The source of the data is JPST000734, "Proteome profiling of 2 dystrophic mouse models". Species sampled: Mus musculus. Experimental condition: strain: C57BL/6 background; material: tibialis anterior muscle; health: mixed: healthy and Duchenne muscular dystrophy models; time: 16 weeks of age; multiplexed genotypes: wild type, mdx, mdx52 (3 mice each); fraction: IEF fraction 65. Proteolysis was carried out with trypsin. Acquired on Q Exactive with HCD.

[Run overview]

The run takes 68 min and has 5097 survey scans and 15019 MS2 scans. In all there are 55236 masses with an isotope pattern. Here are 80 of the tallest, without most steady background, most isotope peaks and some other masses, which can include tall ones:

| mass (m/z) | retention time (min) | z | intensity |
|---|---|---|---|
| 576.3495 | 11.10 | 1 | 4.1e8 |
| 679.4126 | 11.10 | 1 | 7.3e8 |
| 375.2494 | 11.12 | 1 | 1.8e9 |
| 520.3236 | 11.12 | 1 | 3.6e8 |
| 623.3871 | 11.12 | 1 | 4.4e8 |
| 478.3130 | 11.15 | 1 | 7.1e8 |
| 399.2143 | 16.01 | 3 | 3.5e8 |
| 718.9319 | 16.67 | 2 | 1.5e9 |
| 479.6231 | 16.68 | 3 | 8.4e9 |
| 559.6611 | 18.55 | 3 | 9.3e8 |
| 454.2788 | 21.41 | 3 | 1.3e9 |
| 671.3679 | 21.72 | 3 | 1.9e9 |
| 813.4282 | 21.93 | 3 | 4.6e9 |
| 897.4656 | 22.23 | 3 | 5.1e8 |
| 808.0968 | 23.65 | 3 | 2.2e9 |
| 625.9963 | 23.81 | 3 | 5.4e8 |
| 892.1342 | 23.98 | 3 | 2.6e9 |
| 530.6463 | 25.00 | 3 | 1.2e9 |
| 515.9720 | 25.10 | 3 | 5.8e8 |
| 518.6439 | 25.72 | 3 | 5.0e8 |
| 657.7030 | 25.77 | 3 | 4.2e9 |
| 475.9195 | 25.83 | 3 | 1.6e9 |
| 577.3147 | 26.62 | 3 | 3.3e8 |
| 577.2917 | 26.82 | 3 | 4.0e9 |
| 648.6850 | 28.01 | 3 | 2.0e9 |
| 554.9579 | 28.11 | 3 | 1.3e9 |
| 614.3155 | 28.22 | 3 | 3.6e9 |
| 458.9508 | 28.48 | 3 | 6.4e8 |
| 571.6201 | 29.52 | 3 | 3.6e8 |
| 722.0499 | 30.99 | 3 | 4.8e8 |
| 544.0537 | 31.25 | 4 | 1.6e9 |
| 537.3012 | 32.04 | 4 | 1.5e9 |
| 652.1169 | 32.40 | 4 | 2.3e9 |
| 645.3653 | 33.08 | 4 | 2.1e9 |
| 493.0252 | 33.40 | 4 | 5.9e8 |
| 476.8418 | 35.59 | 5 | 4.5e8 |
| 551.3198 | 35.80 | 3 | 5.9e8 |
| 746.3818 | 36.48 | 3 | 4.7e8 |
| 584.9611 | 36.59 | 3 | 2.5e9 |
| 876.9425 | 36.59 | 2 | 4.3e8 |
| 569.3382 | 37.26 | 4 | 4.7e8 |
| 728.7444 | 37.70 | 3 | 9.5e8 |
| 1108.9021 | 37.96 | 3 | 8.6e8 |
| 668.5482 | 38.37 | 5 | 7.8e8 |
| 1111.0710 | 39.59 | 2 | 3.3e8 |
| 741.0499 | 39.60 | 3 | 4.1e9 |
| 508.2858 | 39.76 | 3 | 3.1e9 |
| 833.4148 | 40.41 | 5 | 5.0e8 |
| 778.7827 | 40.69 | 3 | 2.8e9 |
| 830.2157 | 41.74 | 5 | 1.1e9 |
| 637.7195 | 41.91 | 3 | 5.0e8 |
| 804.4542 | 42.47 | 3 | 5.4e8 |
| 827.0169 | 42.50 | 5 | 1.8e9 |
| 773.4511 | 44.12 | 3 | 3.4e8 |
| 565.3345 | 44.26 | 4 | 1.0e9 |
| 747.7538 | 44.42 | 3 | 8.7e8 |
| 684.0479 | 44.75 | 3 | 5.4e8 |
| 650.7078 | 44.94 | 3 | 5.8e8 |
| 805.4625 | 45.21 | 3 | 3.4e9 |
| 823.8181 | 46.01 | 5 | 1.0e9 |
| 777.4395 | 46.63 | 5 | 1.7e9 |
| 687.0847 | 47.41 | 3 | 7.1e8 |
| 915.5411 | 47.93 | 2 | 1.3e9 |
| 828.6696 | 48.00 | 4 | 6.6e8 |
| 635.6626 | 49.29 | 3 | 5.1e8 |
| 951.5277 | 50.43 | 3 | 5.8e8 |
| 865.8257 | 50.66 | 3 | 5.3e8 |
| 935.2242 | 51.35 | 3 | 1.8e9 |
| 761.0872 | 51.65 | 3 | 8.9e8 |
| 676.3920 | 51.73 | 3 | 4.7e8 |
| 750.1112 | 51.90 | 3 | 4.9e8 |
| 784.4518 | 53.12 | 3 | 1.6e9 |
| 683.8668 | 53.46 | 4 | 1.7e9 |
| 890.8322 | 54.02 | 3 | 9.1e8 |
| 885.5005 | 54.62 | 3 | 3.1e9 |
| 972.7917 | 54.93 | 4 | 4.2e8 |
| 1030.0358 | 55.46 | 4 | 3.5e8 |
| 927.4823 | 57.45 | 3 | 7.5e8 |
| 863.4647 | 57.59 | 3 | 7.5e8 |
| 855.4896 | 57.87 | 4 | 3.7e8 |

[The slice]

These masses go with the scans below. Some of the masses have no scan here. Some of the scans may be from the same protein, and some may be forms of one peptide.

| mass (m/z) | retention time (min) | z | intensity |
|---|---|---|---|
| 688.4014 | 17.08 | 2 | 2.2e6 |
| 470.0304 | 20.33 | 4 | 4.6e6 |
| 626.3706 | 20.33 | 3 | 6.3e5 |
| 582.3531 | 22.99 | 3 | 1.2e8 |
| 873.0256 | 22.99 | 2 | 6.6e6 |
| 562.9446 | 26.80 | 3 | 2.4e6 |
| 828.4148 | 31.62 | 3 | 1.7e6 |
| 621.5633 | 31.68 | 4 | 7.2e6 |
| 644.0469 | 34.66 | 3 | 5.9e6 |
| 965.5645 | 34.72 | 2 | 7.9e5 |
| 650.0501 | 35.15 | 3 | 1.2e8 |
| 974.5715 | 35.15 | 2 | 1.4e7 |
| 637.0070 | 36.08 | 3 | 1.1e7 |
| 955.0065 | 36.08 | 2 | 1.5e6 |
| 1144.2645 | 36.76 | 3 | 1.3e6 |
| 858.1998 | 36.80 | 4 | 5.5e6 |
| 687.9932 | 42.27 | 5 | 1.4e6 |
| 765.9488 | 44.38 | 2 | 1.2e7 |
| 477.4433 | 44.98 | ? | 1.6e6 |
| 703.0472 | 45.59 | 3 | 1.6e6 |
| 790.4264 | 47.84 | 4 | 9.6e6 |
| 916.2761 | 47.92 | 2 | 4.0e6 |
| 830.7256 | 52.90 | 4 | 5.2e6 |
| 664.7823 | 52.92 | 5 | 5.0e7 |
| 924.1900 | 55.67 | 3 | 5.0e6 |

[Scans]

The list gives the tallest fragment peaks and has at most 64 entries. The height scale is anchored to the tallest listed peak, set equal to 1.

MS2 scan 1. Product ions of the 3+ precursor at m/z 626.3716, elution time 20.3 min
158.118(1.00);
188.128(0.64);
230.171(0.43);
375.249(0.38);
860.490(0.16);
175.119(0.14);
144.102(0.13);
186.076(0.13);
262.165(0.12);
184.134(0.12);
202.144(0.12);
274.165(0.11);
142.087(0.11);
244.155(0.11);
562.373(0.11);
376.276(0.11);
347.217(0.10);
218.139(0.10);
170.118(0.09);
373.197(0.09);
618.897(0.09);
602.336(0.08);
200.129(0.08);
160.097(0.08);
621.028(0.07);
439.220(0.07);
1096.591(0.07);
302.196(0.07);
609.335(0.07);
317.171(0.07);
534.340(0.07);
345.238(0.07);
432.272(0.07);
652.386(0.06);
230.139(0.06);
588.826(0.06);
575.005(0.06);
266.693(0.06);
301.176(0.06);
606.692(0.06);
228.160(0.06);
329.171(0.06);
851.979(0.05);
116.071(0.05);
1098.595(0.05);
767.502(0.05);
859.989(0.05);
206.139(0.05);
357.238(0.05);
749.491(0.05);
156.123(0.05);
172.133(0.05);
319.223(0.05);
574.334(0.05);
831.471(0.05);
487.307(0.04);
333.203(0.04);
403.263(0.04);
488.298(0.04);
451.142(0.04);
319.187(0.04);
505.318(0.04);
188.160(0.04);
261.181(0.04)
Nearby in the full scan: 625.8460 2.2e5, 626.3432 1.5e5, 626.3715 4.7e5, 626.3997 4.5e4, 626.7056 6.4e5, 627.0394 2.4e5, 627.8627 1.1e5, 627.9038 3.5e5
Possible identities:
1. [+229.1629]-IEK[+229.1629]EEEEK[+229.1629]R (highly likely)
From: Golgi resident protein GCP60 (Acbd3, Q8BMP6)
Ion assignments:
mz,ion
175.119,y1
266.693,y2(2+)
851.979,b8(2+)
230.171,intact tag

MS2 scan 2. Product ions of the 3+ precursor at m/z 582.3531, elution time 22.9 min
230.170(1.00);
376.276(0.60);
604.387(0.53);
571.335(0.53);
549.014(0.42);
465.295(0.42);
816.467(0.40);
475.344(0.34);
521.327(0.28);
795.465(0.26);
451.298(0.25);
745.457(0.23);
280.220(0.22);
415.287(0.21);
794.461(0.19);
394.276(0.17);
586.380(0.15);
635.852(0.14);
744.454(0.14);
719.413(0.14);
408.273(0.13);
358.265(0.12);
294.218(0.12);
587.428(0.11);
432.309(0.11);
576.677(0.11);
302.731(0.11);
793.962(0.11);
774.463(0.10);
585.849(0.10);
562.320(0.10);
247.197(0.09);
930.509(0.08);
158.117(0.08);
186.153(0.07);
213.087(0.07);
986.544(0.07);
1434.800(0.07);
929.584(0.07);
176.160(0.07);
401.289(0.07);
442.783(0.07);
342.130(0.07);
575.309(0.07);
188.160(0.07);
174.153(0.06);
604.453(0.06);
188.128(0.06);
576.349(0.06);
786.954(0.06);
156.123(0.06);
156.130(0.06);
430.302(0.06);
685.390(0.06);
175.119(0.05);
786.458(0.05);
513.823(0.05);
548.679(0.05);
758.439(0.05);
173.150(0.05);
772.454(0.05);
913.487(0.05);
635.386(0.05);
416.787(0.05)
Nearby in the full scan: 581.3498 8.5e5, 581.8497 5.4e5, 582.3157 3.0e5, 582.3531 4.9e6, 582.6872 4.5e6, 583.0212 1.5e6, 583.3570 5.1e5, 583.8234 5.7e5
Possible identities:
1. [+229.1629]-K[+229.1629]K[+100.0160]NPDEVK[+229.1629] (highly likely)
From: Parvalbumin alpha (Pvalb, P32848)
Ion assignments:
mz,ion
376.276,y1
475.344,y2
604.387,y3
719.413,y4
816.467,y5
930.509,y6
587.428,b1
294.218,b1(2+)
408.273,b2(2+)
929.584,b3
465.295,b3(2+)
513.823,b4(2+)
571.335,b5(2+)
635.852,b6(2+)
685.390,b7(2+)
358.265,y1-H2O
586.380,y3-H2O
913.487,y6-NH3
576.349,prec-H2O(3+)
576.677,prec-NH3(3+)
213.087,internal PD
342.130,internal PDE
230.170,intact tag

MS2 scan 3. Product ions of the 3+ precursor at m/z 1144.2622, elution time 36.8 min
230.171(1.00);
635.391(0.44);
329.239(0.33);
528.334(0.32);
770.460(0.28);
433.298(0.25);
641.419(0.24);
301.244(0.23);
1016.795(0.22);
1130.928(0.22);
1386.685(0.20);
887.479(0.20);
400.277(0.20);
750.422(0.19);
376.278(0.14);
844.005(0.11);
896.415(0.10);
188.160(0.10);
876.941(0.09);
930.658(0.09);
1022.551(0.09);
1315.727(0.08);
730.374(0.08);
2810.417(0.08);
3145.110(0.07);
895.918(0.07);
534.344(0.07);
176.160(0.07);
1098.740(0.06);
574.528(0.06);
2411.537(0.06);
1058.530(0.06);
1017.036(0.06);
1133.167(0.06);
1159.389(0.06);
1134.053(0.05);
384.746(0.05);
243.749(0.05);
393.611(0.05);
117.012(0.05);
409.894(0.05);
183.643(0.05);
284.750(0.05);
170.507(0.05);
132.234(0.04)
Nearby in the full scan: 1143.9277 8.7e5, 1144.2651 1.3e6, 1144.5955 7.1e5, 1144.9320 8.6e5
Possible identities:
1. [+229.1629]-VAQLEAQC[+57.0215]QEPC[+57.0215]K[+229.1629]DSVQIHDTTGK[+229.1629] isolated at M+1 (almost certain)
From: Fibrinogen gamma chain (Fgg, Q8VCM7)
Ion assignments:
mz,ion
376.278,y1
433.298,y2
534.344,y3
635.391,y4
750.422,y5
887.479,y6
1022.551,y14(2+)
329.239,b1
400.277,b2
528.334,b3
641.419,b4
770.460,b5
1386.685,b10
1058.530,b14(2+)
301.244,a1
730.374,internal PC[+57.0215]K[+229.1629]D
230.171,intact tag

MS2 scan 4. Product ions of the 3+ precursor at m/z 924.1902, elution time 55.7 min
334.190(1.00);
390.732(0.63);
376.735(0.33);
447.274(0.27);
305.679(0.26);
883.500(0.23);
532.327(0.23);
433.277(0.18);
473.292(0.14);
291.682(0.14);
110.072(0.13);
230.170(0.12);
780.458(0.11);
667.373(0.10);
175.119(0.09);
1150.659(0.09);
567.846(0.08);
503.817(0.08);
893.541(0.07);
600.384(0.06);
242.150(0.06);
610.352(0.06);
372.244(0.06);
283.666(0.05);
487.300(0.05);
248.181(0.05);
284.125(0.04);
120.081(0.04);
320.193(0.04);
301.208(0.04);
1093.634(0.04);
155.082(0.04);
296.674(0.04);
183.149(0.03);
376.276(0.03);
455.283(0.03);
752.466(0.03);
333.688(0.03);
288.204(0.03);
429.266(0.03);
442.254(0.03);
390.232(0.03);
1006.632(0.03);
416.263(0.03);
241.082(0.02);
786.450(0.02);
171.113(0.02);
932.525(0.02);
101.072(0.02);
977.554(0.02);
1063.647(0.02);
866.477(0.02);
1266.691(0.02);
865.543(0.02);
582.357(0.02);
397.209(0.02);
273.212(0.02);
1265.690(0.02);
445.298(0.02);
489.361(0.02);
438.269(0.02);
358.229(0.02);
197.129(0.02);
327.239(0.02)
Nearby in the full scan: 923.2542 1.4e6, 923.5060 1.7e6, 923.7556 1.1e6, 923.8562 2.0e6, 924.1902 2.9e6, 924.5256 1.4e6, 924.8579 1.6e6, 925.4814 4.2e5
Possible identities:
1. [+229.1629]-AATHGLILGALQEDGPLPGELAQLR isolated at M+1 (highly likely)
Ion assignments:
mz,ion
175.119,y1
288.204,y2
416.263,y3
487.300,y4
600.384,y5
786.450,y7
883.500,y8
442.254,y8(2+)
1093.634,y10
1150.659,y11
1265.690,y12
301.208,b1
372.244,b2
473.292,b3
610.352,b4
305.679,b4(2+)
667.373,b5
334.190,b5(2+)
780.458,b6
390.732,b6(2+)
893.541,b7
447.274,b7(2+)
1006.632,b8
503.817,b8(2+)
1063.647,b9
532.327,b9(2+)
567.846,b10(2+)
866.477,y8-NH3
455.283,b3-H2O
296.674,b4-H2O(2+)
438.269,b7-H2O(2+)
273.212,a1
445.298,a3
582.357,a4
752.466,a6
865.543,a7
155.082,internal GP
171.113,internal GL
242.150,internal LQ
284.125,internal PGE
397.209,internal LPGE
101.072,imm(Q)
110.072,imm(H)
230.170,intact tag
1266.691,y12 13C

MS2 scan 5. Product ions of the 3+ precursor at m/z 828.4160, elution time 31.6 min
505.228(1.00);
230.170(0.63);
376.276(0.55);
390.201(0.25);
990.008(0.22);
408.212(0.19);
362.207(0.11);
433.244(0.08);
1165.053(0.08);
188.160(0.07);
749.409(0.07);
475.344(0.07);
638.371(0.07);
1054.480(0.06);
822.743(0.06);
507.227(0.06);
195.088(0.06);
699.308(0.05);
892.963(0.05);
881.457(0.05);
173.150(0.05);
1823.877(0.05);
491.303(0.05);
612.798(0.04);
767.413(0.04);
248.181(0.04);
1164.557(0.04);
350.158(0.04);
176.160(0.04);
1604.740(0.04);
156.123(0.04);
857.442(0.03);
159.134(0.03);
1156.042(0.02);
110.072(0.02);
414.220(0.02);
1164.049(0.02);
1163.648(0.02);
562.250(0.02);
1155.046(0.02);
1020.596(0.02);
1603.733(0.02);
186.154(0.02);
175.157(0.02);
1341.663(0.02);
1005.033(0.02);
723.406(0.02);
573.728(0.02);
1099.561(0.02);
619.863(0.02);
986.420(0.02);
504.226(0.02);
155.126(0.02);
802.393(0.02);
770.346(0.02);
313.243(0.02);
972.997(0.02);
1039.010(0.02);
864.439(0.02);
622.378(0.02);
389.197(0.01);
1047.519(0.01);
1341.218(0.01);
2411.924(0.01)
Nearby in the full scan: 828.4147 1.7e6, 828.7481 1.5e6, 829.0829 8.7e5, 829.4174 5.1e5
Possible identities:
1. [+229.1629]-C[+57.0215]N[+0.9840]GHASEC[+57.0215]VK[+229.1629]NEFDK[+229.1629] (almost certain)
From: Laminin subunit gamma-1 (Lamc1, P02468)
Ion assignments:
mz,ion
376.276,y1
491.303,y2
638.371,y3
767.413,y4
881.457,y5
619.863,y6(2+)
749.409,y8(2+)
857.442,y10(2+)
892.963,y11(2+)
990.008,y13(2+)
1047.519,y14(2+)
390.201,b1
505.228,b2
562.250,b3
699.308,b4
350.158,b4(2+)
770.346,b5
986.420,b7
573.728,b8(2+)
1054.480,b14(2+)
864.439,y5-NH3
1039.010,y14-NH3(2+)
362.207,a1
822.743,prec-NH3(3+)
195.088,internal GH
110.072,imm(H)
230.170,intact tag

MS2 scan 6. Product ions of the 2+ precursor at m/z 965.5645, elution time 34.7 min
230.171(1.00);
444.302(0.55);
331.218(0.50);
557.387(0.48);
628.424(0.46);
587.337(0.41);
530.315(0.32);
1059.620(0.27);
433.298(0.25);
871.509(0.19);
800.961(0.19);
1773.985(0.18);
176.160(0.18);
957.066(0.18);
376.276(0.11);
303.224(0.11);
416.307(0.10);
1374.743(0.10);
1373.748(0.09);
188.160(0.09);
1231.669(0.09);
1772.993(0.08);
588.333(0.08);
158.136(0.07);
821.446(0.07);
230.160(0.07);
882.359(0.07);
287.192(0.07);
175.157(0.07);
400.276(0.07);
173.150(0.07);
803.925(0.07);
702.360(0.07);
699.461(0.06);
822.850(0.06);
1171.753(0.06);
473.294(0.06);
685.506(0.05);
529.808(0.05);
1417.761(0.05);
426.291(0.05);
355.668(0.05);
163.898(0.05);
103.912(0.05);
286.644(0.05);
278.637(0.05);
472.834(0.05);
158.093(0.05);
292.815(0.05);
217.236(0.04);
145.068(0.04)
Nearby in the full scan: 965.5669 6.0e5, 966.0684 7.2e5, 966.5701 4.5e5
Possible identities:
1. [+229.1629]-TLLAAGDK[+229.1629]DGD[-18.0106]GK[+229.1629] (highly likely)
From: Parvalbumin alpha (Pvalb, P32848)
Ion assignments:
mz,ion
376.276,y1
433.298,y2
530.315,y3
587.337,y4
702.360,y5
1059.620,y6
1231.669,y8
1373.748,y10
331.218,b1
444.302,b2
557.387,b3
628.424,b4
699.461,b5
871.509,b7
426.291,b2-H2O
303.224,a1
416.307,a2
473.294,internal DK[+229.1629]
230.171,intact tag
1374.743,y10 13C

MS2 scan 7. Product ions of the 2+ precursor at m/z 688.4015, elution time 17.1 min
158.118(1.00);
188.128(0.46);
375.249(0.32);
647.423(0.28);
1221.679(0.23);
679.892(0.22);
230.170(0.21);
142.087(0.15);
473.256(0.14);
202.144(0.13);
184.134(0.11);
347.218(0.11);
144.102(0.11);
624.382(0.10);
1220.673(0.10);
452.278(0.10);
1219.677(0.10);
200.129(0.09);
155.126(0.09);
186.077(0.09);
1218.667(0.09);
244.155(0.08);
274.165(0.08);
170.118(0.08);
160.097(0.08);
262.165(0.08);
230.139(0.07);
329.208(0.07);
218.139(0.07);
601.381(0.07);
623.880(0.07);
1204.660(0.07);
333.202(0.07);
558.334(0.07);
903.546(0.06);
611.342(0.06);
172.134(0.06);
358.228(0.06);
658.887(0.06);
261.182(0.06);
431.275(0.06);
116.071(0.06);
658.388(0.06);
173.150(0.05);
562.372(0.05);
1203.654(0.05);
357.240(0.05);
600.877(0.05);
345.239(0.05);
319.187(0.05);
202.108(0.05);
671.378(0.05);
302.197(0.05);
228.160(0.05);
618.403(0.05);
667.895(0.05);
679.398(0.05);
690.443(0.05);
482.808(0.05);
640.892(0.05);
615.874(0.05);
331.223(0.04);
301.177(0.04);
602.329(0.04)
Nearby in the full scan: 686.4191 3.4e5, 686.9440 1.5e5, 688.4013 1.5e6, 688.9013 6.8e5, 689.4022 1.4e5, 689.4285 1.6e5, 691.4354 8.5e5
Possible identities:
1. [+229.1629]-QDREK[+229.1629]LE (less likely)
From: Protein-cysteine N-palmitoyltransferase HHAT-like protein (Hhatl, Q9D1G3), if the peptide is right
Ion assignments:
mz,ion
618.403,y3
903.546,y5
452.278,y5(2+)
358.228,b1
473.256,b2
558.334,b5(2+)
601.381,y3-NH3
611.342,b3-H2O
679.398,prec-H2O(2+)
679.892,prec-NH3(2+)
230.170,intact tag

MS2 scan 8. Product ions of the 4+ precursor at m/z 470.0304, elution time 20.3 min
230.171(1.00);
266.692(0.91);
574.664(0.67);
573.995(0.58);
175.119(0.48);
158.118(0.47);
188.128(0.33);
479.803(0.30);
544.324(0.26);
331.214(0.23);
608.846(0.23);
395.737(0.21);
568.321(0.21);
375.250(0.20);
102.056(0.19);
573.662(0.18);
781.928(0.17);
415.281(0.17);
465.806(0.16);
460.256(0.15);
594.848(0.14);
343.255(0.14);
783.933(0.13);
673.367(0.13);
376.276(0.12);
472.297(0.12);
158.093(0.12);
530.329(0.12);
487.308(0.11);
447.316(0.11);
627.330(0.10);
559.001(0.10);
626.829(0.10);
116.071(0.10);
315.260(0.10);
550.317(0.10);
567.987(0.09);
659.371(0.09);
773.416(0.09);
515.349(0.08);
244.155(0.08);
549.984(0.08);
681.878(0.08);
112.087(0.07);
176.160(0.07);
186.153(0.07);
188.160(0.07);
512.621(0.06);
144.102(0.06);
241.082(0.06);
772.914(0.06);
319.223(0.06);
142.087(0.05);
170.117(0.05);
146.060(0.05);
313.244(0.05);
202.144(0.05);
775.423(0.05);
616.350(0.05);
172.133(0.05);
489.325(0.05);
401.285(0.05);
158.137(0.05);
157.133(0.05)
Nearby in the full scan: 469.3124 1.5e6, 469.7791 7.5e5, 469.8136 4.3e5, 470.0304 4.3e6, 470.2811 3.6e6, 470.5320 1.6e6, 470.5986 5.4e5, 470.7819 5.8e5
Possible identities:
1. [+229.1629]-IEK[+229.1629]EEEEK[+229.1629]R (almost certain)
From: Golgi resident protein GCP60 (Acbd3, Q8BMP6)
Ion assignments:
mz,ion
175.119,y1
266.692,y2(2+)
331.214,y3(2+)
395.737,y4(2+)
460.256,y5(2+)
343.255,b1
472.297,b2
415.281,b3(2+)
479.803,b4(2+)
544.324,b5(2+)
608.846,b6(2+)
673.367,b7(2+)
158.093,y1-NH3
515.349,y2-NH3
315.260,a1
616.350,internal EK[+229.1629]E
102.056,imm(E)
112.087,imm(R-NH3)
230.171,intact tag

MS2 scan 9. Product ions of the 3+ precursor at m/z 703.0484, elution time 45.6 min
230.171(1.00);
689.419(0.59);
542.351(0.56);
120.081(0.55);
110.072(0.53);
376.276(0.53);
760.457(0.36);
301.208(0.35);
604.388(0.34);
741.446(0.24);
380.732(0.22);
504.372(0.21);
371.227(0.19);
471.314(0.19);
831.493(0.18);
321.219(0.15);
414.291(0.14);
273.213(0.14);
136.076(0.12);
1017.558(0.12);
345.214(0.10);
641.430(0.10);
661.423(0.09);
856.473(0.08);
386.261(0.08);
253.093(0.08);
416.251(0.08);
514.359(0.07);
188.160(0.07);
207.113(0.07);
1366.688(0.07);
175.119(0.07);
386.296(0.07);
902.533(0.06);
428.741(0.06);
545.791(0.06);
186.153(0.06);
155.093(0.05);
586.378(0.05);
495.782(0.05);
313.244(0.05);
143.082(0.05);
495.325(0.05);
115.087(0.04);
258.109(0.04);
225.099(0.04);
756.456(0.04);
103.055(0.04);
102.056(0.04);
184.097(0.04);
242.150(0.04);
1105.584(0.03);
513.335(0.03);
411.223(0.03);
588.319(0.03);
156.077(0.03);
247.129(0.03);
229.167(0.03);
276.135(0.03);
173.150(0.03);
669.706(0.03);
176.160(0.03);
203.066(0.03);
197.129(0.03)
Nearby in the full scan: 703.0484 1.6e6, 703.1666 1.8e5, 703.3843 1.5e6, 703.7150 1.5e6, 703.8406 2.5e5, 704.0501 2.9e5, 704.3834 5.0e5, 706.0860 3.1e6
Possible identities:
1. [+229.1629]-AIGAFAAADSFDHK[+100.0160]K[+229.1629] (highly likely)
From: Parvalbumin alpha (Pvalb, P32848)
Ion assignments:
mz,ion
376.276,y1
604.388,y2
741.446,y3
371.227,y3(2+)
856.473,y4
428.741,y4(2+)
545.791,y6(2+)
301.208,b1
414.291,b2
471.314,b3
542.351,b4
689.419,b5
760.457,b6
831.493,b7
902.533,b8
1017.558,b9
1366.688,b12
586.378,y2-H2O
273.213,a1
386.296,a2
514.359,a4
661.423,a5
115.087,internal AA-CO
143.082,internal AA
203.066,internal DS
225.099,internal DH-CO
242.150,internal IGA
253.093,internal DH
258.109,internal AAD
276.135,internal GAF
110.072,imm(H)
120.081,imm(F)
230.171,intact tag

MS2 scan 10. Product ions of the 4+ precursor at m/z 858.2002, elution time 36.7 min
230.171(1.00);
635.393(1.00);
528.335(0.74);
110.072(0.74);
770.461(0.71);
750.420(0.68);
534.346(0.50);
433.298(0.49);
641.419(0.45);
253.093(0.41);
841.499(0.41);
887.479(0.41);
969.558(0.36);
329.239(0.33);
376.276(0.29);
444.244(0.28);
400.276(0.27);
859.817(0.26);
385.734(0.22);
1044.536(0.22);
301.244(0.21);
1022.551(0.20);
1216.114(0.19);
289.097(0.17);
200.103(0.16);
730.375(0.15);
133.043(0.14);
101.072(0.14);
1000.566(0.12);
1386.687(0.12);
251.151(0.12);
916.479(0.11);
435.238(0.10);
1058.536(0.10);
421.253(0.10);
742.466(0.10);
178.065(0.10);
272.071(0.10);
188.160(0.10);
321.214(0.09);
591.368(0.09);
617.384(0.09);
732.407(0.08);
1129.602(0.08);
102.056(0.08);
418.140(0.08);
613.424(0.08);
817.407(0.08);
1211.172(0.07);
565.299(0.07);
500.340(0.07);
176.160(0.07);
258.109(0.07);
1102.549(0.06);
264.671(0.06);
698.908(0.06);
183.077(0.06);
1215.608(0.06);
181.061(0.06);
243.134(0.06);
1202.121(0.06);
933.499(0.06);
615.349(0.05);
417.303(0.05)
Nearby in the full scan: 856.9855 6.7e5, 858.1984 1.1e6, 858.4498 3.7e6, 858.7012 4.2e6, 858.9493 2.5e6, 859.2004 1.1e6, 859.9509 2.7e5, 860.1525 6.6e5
Possible identities:
1. [+229.1629]-VAQLEAQC[+57.0215]QEPC[+57.0215]K[+229.1629]DSVQIHDTTGK[+229.1629] (almost certain)
From: Fibrinogen gamma chain (Fgg, Q8VCM7)
Ion assignments:
mz,ion
376.276,y1
433.298,y2
534.346,y3
635.393,y4
750.420,y5
887.479,y6
444.244,y6(2+)
1000.566,y7
1022.551,y14(2+)
329.239,b1
400.276,b2
528.335,b3
641.419,b4
770.461,b5
841.499,b6
969.558,b7
1386.687,b10
1058.536,b14(2+)
1215.608,b17(2+)
617.384,y4-H2O
732.407,y5-H2O
435.238,y6-H2O(2+)
301.244,a1
500.340,a3
613.424,a4
742.466,a5
200.103,internal AQ
243.134,internal LE
251.151,internal IH
253.093,internal HD
258.109,internal QE
289.097,internal QC[+57.0215]
418.140,internal C[+57.0215]QE
615.349,internal PC[+57.0215]K[+229.1629]
730.375,internal PC[+57.0215]K[+229.1629]D
817.407,internal PC[+57.0215]K[+229.1629]DS
916.479,internal PC[+57.0215]K[+229.1629]DSV
101.072,imm(Q)
102.056,imm(E)
110.072,imm(H)
133.043,imm(C(cam))
230.171,intact tag

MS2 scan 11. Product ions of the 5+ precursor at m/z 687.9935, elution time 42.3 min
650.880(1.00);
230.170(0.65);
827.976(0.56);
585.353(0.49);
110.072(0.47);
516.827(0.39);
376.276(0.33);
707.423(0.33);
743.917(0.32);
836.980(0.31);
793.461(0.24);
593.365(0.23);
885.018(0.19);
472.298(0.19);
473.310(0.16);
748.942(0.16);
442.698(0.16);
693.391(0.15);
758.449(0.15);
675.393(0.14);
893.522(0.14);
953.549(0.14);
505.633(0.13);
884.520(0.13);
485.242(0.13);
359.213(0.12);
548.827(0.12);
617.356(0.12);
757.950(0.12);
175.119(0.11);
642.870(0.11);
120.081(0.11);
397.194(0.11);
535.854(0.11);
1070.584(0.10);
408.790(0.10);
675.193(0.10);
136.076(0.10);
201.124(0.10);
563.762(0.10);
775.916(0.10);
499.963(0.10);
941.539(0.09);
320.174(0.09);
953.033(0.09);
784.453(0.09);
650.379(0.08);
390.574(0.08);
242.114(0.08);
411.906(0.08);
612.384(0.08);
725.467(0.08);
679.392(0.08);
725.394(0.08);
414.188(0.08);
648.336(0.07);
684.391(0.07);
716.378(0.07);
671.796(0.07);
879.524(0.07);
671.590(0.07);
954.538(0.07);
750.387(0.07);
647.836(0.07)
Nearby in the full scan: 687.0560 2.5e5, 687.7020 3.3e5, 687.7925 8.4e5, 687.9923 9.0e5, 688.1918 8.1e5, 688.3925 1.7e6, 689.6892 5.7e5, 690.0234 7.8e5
Possible identities:
1. [+229.1629]-ELIQK[+229.1629]DDITASLVTTDHSEM[+15.9949]K[+229.1629]K[+229.1629] isolated at M+1 (almost certain)
From: Tyrosine-protein phosphatase non-receptor type 23 (Ptpn23, Q6PB44)
Ion assignments:
mz,ion
376.276,y1
548.827,y5(2+)
617.356,y6(2+)
411.906,y6(3+)
725.394,y8(2+)
775.916,y9(2+)
359.213,b1
472.298,b2
535.854,b5(2+)
593.365,b6(2+)
650.880,b7(2+)
707.423,b8(2+)
757.950,b9(2+)
793.461,b10(2+)
836.980,b11(2+)
893.522,b12(2+)
516.827,y5-CH4SO(2+)
585.353,y6-CH4SO(2+)
693.391,y8-CH4SO(2+)
743.917,y9-CH4SO(2+)
748.942,b9-H2O(2+)
784.453,b10-H2O(2+)
827.976,b11-H2O(2+)
884.520,b12-H2O(2+)
885.018,b12-NH3(2+)
684.391,prec-NH3(5+)
201.124,internal SL
716.378,internal QK[+229.1629]DD
110.072,imm(H)
230.170,intact tag
758.449,b9(2+) 13C

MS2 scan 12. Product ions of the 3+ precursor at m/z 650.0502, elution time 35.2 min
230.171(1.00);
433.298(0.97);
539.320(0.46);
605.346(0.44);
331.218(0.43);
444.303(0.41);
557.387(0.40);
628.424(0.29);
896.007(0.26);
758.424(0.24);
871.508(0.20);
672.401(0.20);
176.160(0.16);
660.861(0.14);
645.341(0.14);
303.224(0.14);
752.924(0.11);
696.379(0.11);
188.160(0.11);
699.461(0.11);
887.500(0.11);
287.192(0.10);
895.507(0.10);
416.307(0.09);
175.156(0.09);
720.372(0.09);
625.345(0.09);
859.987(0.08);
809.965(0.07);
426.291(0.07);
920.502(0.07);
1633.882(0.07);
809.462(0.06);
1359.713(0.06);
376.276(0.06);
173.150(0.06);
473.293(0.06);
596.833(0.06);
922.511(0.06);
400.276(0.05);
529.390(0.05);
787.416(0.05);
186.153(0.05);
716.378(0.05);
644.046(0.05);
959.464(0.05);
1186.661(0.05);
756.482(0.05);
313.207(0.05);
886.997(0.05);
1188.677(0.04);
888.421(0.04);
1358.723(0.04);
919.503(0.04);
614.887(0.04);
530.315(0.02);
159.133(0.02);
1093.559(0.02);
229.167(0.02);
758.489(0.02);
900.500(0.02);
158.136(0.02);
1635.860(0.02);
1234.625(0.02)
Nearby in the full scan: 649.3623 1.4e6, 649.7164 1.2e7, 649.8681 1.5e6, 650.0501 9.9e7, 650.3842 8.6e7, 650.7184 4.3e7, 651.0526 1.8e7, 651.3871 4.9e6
Against scan 6, the neutral mass is about 18.01 Da heavier. Shared peaks include scan 6's b1, b2, b3, b4, b5, b7, y1 and y2. Moved by the same mass: scan 6's y4 to 605.346, y5 to 720.372.
Possible identities:
1. [+229.1629]-TLLAAGDK[+229.1629]DGDGK[+229.1629] (almost certain)
From: Parvalbumin alpha (Pvalb, P32848)
Ion assignments:
mz,ion
376.276,y1
433.298,y2
605.346,y4
720.372,y5
539.320,y6(2+)
596.833,y7(2+)
625.345,y8(2+)
660.861,y9(2+)
696.379,y10(2+)
752.924,y11(2+)
809.462,y12(2+)
331.218,b1
444.303,b2
557.387,b3
628.424,b4
699.461,b5
756.482,b6
871.508,b7
614.887,b8(2+)
672.401,b9(2+)
758.424,b11(2+)
530.315,y3-H2O
426.291,b2-H2O
303.224,a1
416.307,a2
529.390,a3
644.046,prec-H2O(3+)
473.293,internal DK[+229.1629]
645.341,internal GDK[+229.1629]D
230.171,intact tag
809.965,y12(2+) 13C

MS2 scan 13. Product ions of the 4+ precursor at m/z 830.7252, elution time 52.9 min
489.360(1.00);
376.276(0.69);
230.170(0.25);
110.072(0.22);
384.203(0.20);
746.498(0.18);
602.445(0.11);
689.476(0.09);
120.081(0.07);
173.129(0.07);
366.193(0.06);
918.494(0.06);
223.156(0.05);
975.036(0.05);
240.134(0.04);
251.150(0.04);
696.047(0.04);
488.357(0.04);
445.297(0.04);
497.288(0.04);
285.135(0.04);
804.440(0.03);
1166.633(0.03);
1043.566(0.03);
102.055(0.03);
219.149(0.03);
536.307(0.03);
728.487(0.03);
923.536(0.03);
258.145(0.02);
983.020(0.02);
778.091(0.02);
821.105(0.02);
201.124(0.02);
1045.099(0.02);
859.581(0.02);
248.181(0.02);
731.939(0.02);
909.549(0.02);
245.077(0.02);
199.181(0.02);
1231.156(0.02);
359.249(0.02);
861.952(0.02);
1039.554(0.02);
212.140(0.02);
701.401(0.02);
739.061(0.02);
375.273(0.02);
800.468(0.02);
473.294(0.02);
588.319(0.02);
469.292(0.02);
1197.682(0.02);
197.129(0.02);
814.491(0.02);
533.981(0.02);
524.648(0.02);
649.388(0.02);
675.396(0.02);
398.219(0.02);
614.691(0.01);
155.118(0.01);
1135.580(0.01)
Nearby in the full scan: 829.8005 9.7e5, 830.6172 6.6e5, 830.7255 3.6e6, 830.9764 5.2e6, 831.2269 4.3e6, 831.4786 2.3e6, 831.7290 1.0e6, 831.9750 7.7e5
Possible identities:
1. VFHILDK[+229.1629]DK[+229.1629]SGFIEEDELGSILK[+229.1629] (almost certain)
From: Parvalbumin alpha (Pvalb, P32848)
Ion assignments:
mz,ion
376.276,y1
489.360,y2
602.445,y3
689.476,y4
746.498,y5
859.581,y6
384.203,b3
497.288,b4
1197.682,b8
923.536,b12(2+)
1166.633,b16(2+)
778.091,b16(3+)
1231.156,b17(2+)
821.105,b17(3+)
359.249,y1-NH3
728.487,y5-H2O
366.193,b3-H2O
219.149,a2
469.292,a4
173.129,internal SI-CO
201.124,internal SI
223.156,internal HI-CO
240.134,internal LGS-H2O
245.077,internal ED
251.150,internal HI
258.145,internal LGS
285.135,internal FH
398.219,internal FHI
445.297,internal K[+229.1629]S
473.294,internal DK[+229.1629]
588.319,internal DK[+229.1629]D
649.388,internal K[+229.1629]SGF
701.401,internal LDK[+229.1629]D
102.055,imm(E)
110.072,imm(H)
120.081,imm(F)
230.170,intact tag

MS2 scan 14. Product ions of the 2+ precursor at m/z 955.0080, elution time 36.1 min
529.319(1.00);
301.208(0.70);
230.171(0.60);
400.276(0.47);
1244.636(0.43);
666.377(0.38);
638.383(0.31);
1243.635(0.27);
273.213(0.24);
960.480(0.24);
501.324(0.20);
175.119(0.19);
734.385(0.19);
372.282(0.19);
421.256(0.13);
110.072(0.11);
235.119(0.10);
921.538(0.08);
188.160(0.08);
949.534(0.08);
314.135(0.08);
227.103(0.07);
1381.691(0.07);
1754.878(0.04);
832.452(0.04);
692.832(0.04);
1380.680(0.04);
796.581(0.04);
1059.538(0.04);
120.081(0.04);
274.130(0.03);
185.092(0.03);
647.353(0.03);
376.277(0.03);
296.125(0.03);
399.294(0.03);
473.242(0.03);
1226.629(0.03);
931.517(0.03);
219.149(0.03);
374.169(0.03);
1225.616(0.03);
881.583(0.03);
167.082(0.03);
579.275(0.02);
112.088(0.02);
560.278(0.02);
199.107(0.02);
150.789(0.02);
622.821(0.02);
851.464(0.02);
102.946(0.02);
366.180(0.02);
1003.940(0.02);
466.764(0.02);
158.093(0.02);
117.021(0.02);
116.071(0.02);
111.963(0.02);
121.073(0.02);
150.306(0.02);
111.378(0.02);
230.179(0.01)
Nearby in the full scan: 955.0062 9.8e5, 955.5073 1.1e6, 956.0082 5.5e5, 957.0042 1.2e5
Possible identities:
1. [+229.1629]-AVEHPSVPESPEFVR (almost certain)
From: StAR-related lipid transfer protein 7, mitochondrial (Stard7, Q8R1R3)
Ion assignments:
mz,ion
175.119,y1
421.256,y3
647.353,y5
734.385,y6
960.480,y8
1243.635,y11
301.208,b1
400.276,b2
529.319,b3
666.377,b4
949.534,b7
158.093,y1-NH3
1225.616,y11-H2O
832.452,b6-H2O
931.517,b7-H2O
273.213,a1
372.282,a2
501.324,a3
638.383,a4
921.538,a7
167.082,internal PS-H2O
185.092,internal PS
199.107,internal PE-CO
227.103,internal PE
235.119,internal HP
296.125,internal PES-H2O
314.135,internal PES
366.180,internal VEH
374.169,internal PEF
473.242,internal PEFV
110.072,imm(H)
112.088,imm(R-NH3)
120.081,imm(F)
230.171,intact tag
1226.629,y11-H2O 13C

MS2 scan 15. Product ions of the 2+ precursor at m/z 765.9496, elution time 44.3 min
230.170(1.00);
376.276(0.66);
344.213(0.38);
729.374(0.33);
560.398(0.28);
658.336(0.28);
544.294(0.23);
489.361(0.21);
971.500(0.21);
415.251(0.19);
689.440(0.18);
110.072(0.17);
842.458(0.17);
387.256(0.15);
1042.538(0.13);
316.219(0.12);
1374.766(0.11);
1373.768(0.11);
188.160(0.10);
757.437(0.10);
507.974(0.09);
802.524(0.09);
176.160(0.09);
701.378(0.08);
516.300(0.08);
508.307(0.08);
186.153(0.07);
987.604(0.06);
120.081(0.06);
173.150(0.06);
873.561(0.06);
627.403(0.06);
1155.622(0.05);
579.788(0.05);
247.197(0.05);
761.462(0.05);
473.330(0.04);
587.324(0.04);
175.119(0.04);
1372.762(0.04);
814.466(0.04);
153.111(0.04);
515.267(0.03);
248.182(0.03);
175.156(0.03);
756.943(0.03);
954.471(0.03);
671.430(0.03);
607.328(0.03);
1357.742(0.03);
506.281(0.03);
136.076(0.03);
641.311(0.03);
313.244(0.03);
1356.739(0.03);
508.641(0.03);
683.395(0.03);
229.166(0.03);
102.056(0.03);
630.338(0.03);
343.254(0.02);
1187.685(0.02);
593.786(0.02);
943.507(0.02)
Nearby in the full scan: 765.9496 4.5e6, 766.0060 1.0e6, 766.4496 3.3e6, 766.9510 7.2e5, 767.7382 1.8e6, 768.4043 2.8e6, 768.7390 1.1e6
Possible identities:
1. [+229.1629]-NAENAIEALK[+229.1629] (almost certain)
From: Sarcoplasmic/endoplasmic reticulum calcium ATPase 1 (Atp2a1, Q8R429) (or a close relative)
Ion assignments:
mz,ion
376.276,y1
489.361,y2
560.398,y3
689.440,y4
802.524,y5
873.561,y6
987.604,y7
1187.685,y9
344.213,b1
415.251,b2
544.294,b3
658.336,b4
729.374,b5
842.458,b6
971.500,b7
1042.538,b8
1155.622,b9
671.430,y4-H2O
641.311,b4-NH3
954.471,b7-NH3
316.219,a1
387.256,a2
516.300,a3
630.338,a4
701.378,a5
814.466,a6
943.507,a7
756.943,prec-H2O(2+)
757.437,prec-NH3(2+)
102.056,imm(E)
230.170,intact tag

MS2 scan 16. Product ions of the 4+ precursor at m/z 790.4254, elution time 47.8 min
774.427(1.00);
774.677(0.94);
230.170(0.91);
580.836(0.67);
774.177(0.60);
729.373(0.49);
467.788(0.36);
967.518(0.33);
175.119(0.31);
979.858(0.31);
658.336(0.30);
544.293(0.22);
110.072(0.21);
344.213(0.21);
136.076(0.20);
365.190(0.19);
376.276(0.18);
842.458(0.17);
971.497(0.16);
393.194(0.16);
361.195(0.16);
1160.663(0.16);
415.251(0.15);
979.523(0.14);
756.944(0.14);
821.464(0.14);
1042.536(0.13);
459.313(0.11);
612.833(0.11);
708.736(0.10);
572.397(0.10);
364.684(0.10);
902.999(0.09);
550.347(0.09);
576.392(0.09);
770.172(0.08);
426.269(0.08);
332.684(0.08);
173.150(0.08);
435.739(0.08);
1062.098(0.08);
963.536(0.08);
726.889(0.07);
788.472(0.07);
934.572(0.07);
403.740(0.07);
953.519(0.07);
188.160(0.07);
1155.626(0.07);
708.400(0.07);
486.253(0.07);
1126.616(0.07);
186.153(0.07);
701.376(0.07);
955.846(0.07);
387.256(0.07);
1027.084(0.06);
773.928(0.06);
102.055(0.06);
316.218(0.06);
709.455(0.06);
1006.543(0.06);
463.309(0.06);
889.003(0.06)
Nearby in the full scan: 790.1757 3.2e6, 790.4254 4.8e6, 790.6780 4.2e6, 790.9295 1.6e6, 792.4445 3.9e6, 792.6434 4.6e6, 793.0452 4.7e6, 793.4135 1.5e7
Possible identities:
1. [+229.1629]-NAENAIEALK[+229.1629]EYEPEM[+15.9949]GK[+229.1629]VYR isolated at M+1 (highly likely)
2. [+229.1629]-NAENAIEALK[+229.1629]EYEP[+15.9949]EMGK[+229.1629]VYR isolated at M+1 (less likely)
From: Sarcoplasmic/endoplasmic reticulum calcium ATPase 1 (Atp2a1, Q8R429) (or a close relative)
Ion assignments for the first candidate:
mz,ion
175.119,y1
426.269,y5(2+)
612.833,y8(2+)
344.213,b1
415.251,b2
544.293,b3
658.336,b4
729.373,b5
842.458,b6
971.497,b7
1042.536,b8
1155.626,b9
756.944,b10(2+)
821.464,b11(2+)
902.999,b12(2+)
967.518,b13(2+)
934.572,y6-CH4SO
1160.663,y8-CH4SO
580.836,y8-CH4SO(2+)
316.218,a1
387.256,a2
701.376,a5
774.177,prec-CH4SO(4+)
102.055,imm(E)
136.076,imm(Y)
230.170,intact tag
774.427,prec-CH4SO(4+) 13C
774.677,prec-CH4SO(4+) 13C2

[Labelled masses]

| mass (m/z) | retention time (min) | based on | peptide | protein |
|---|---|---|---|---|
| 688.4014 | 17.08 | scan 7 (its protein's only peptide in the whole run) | [+229.1629]-QDREK[+229.1629]LE (only a guess) | Hhatl, if the peptide is right (rests on one peptide) |
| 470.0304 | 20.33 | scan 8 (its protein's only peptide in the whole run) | [+229.1629]-IEK[+229.1629]EEEEK[+229.1629]R | Acbd3 (rests on one peptide) |
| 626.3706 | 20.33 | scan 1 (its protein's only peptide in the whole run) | [+229.1629]-IEK[+229.1629]EEEEK[+229.1629]R | Acbd3 (rests on one peptide) |
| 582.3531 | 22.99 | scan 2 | [+229.1629]-K[+229.1629]K[+100.0160]NPDEVK[+229.1629] | Pvalb |
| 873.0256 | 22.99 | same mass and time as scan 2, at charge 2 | [+229.1629]-K[+229.1629]K[+100.0160]NPDEVK[+229.1629] | Pvalb |
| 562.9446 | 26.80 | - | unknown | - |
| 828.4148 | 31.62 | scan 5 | [+229.1629]-C[+57.0215]N[+0.9840]GHASEC[+57.0215]VK[+229.1629]NEFDK[+229.1629] | Lamc1 |
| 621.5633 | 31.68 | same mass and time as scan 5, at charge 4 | [+229.1629]-C[+57.0215]N[+0.9840]GHASEC[+57.0215]VK[+229.1629]NEFDK[+229.1629] | Lamc1 |
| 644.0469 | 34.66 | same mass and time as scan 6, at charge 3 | [+229.1629]-TLLAAGDK[+229.1629]DGD[-18.0106]GK[+229.1629] | Pvalb |
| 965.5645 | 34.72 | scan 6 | [+229.1629]-TLLAAGDK[+229.1629]DGD[-18.0106]GK[+229.1629] | Pvalb |
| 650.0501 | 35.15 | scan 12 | [+229.1629]-TLLAAGDK[+229.1629]DGDGK[+229.1629] | Pvalb |
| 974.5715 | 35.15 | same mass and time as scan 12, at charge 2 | [+229.1629]-TLLAAGDK[+229.1629]DGDGK[+229.1629] | Pvalb |
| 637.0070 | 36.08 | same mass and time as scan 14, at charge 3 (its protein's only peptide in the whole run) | [+229.1629]-AVEHPSVPESPEFVR | Stard7 (rests on one peptide) |
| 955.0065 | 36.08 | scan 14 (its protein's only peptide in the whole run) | [+229.1629]-AVEHPSVPESPEFVR | Stard7 (rests on one peptide) |
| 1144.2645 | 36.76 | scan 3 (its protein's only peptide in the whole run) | [+229.1629]-VAQLEAQC[+57.0215]QEPC[+57.0215]K[+229.1629]DSVQIHDTTGK[+229.1629] isolated at M+1 | Fgg (rests on one peptide) |
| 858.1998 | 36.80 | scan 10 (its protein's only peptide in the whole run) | [+229.1629]-VAQLEAQC[+57.0215]QEPC[+57.0215]K[+229.1629]DSVQIHDTTGK[+229.1629] | Fgg (rests on one peptide) |
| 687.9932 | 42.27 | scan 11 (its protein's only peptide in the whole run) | [+229.1629]-ELIQK[+229.1629]DDITASLVTTDHSEM[+15.9949]K[+229.1629]K[+229.1629] isolated at M+1 | Ptpn23 (rests on one peptide) |
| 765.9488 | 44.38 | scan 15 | [+229.1629]-NAENAIEALK[+229.1629] | Atp2a1 (or a close relative) |
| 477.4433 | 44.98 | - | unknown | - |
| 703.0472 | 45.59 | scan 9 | [+229.1629]-AIGAFAAADSFDHK[+100.0160]K[+229.1629] | Pvalb |
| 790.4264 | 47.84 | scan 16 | [+229.1629]-NAENAIEALK[+229.1629]EYEPEM[+15.9949]GK[+229.1629]VYR isolated at M+1 (site uncertain) | Atp2a1 (or a close relative) |
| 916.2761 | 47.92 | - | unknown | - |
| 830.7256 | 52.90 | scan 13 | VFHILDK[+229.1629]DK[+229.1629]SGFIEEDELGSILK[+229.1629] | Pvalb |
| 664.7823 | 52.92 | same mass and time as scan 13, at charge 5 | VFHILDK[+229.1629]DK[+229.1629]SGFIEEDELGSILK[+229.1629] | Pvalb |
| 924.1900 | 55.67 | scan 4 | [+229.1629]-AATHGLILGALQEDGPLPGELAQLR isolated at M+1 | - |

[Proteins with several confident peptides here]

- Scans 2, 6, 9, 12 and 13: 4 peptides of Parvalbumin alpha (Pvalb, P32848). These scans cover residues 15-29, 38-45, 47-69 and 85-97 of its 110 residues.
- Scans 15 and 16: 2 peptides of Sarcoplasmic/endoplasmic reticulum calcium ATPase 1 (Atp2a1, Q8R429). These scans cover residues 111-131 of its 994 residues. Each could also come from a close relative.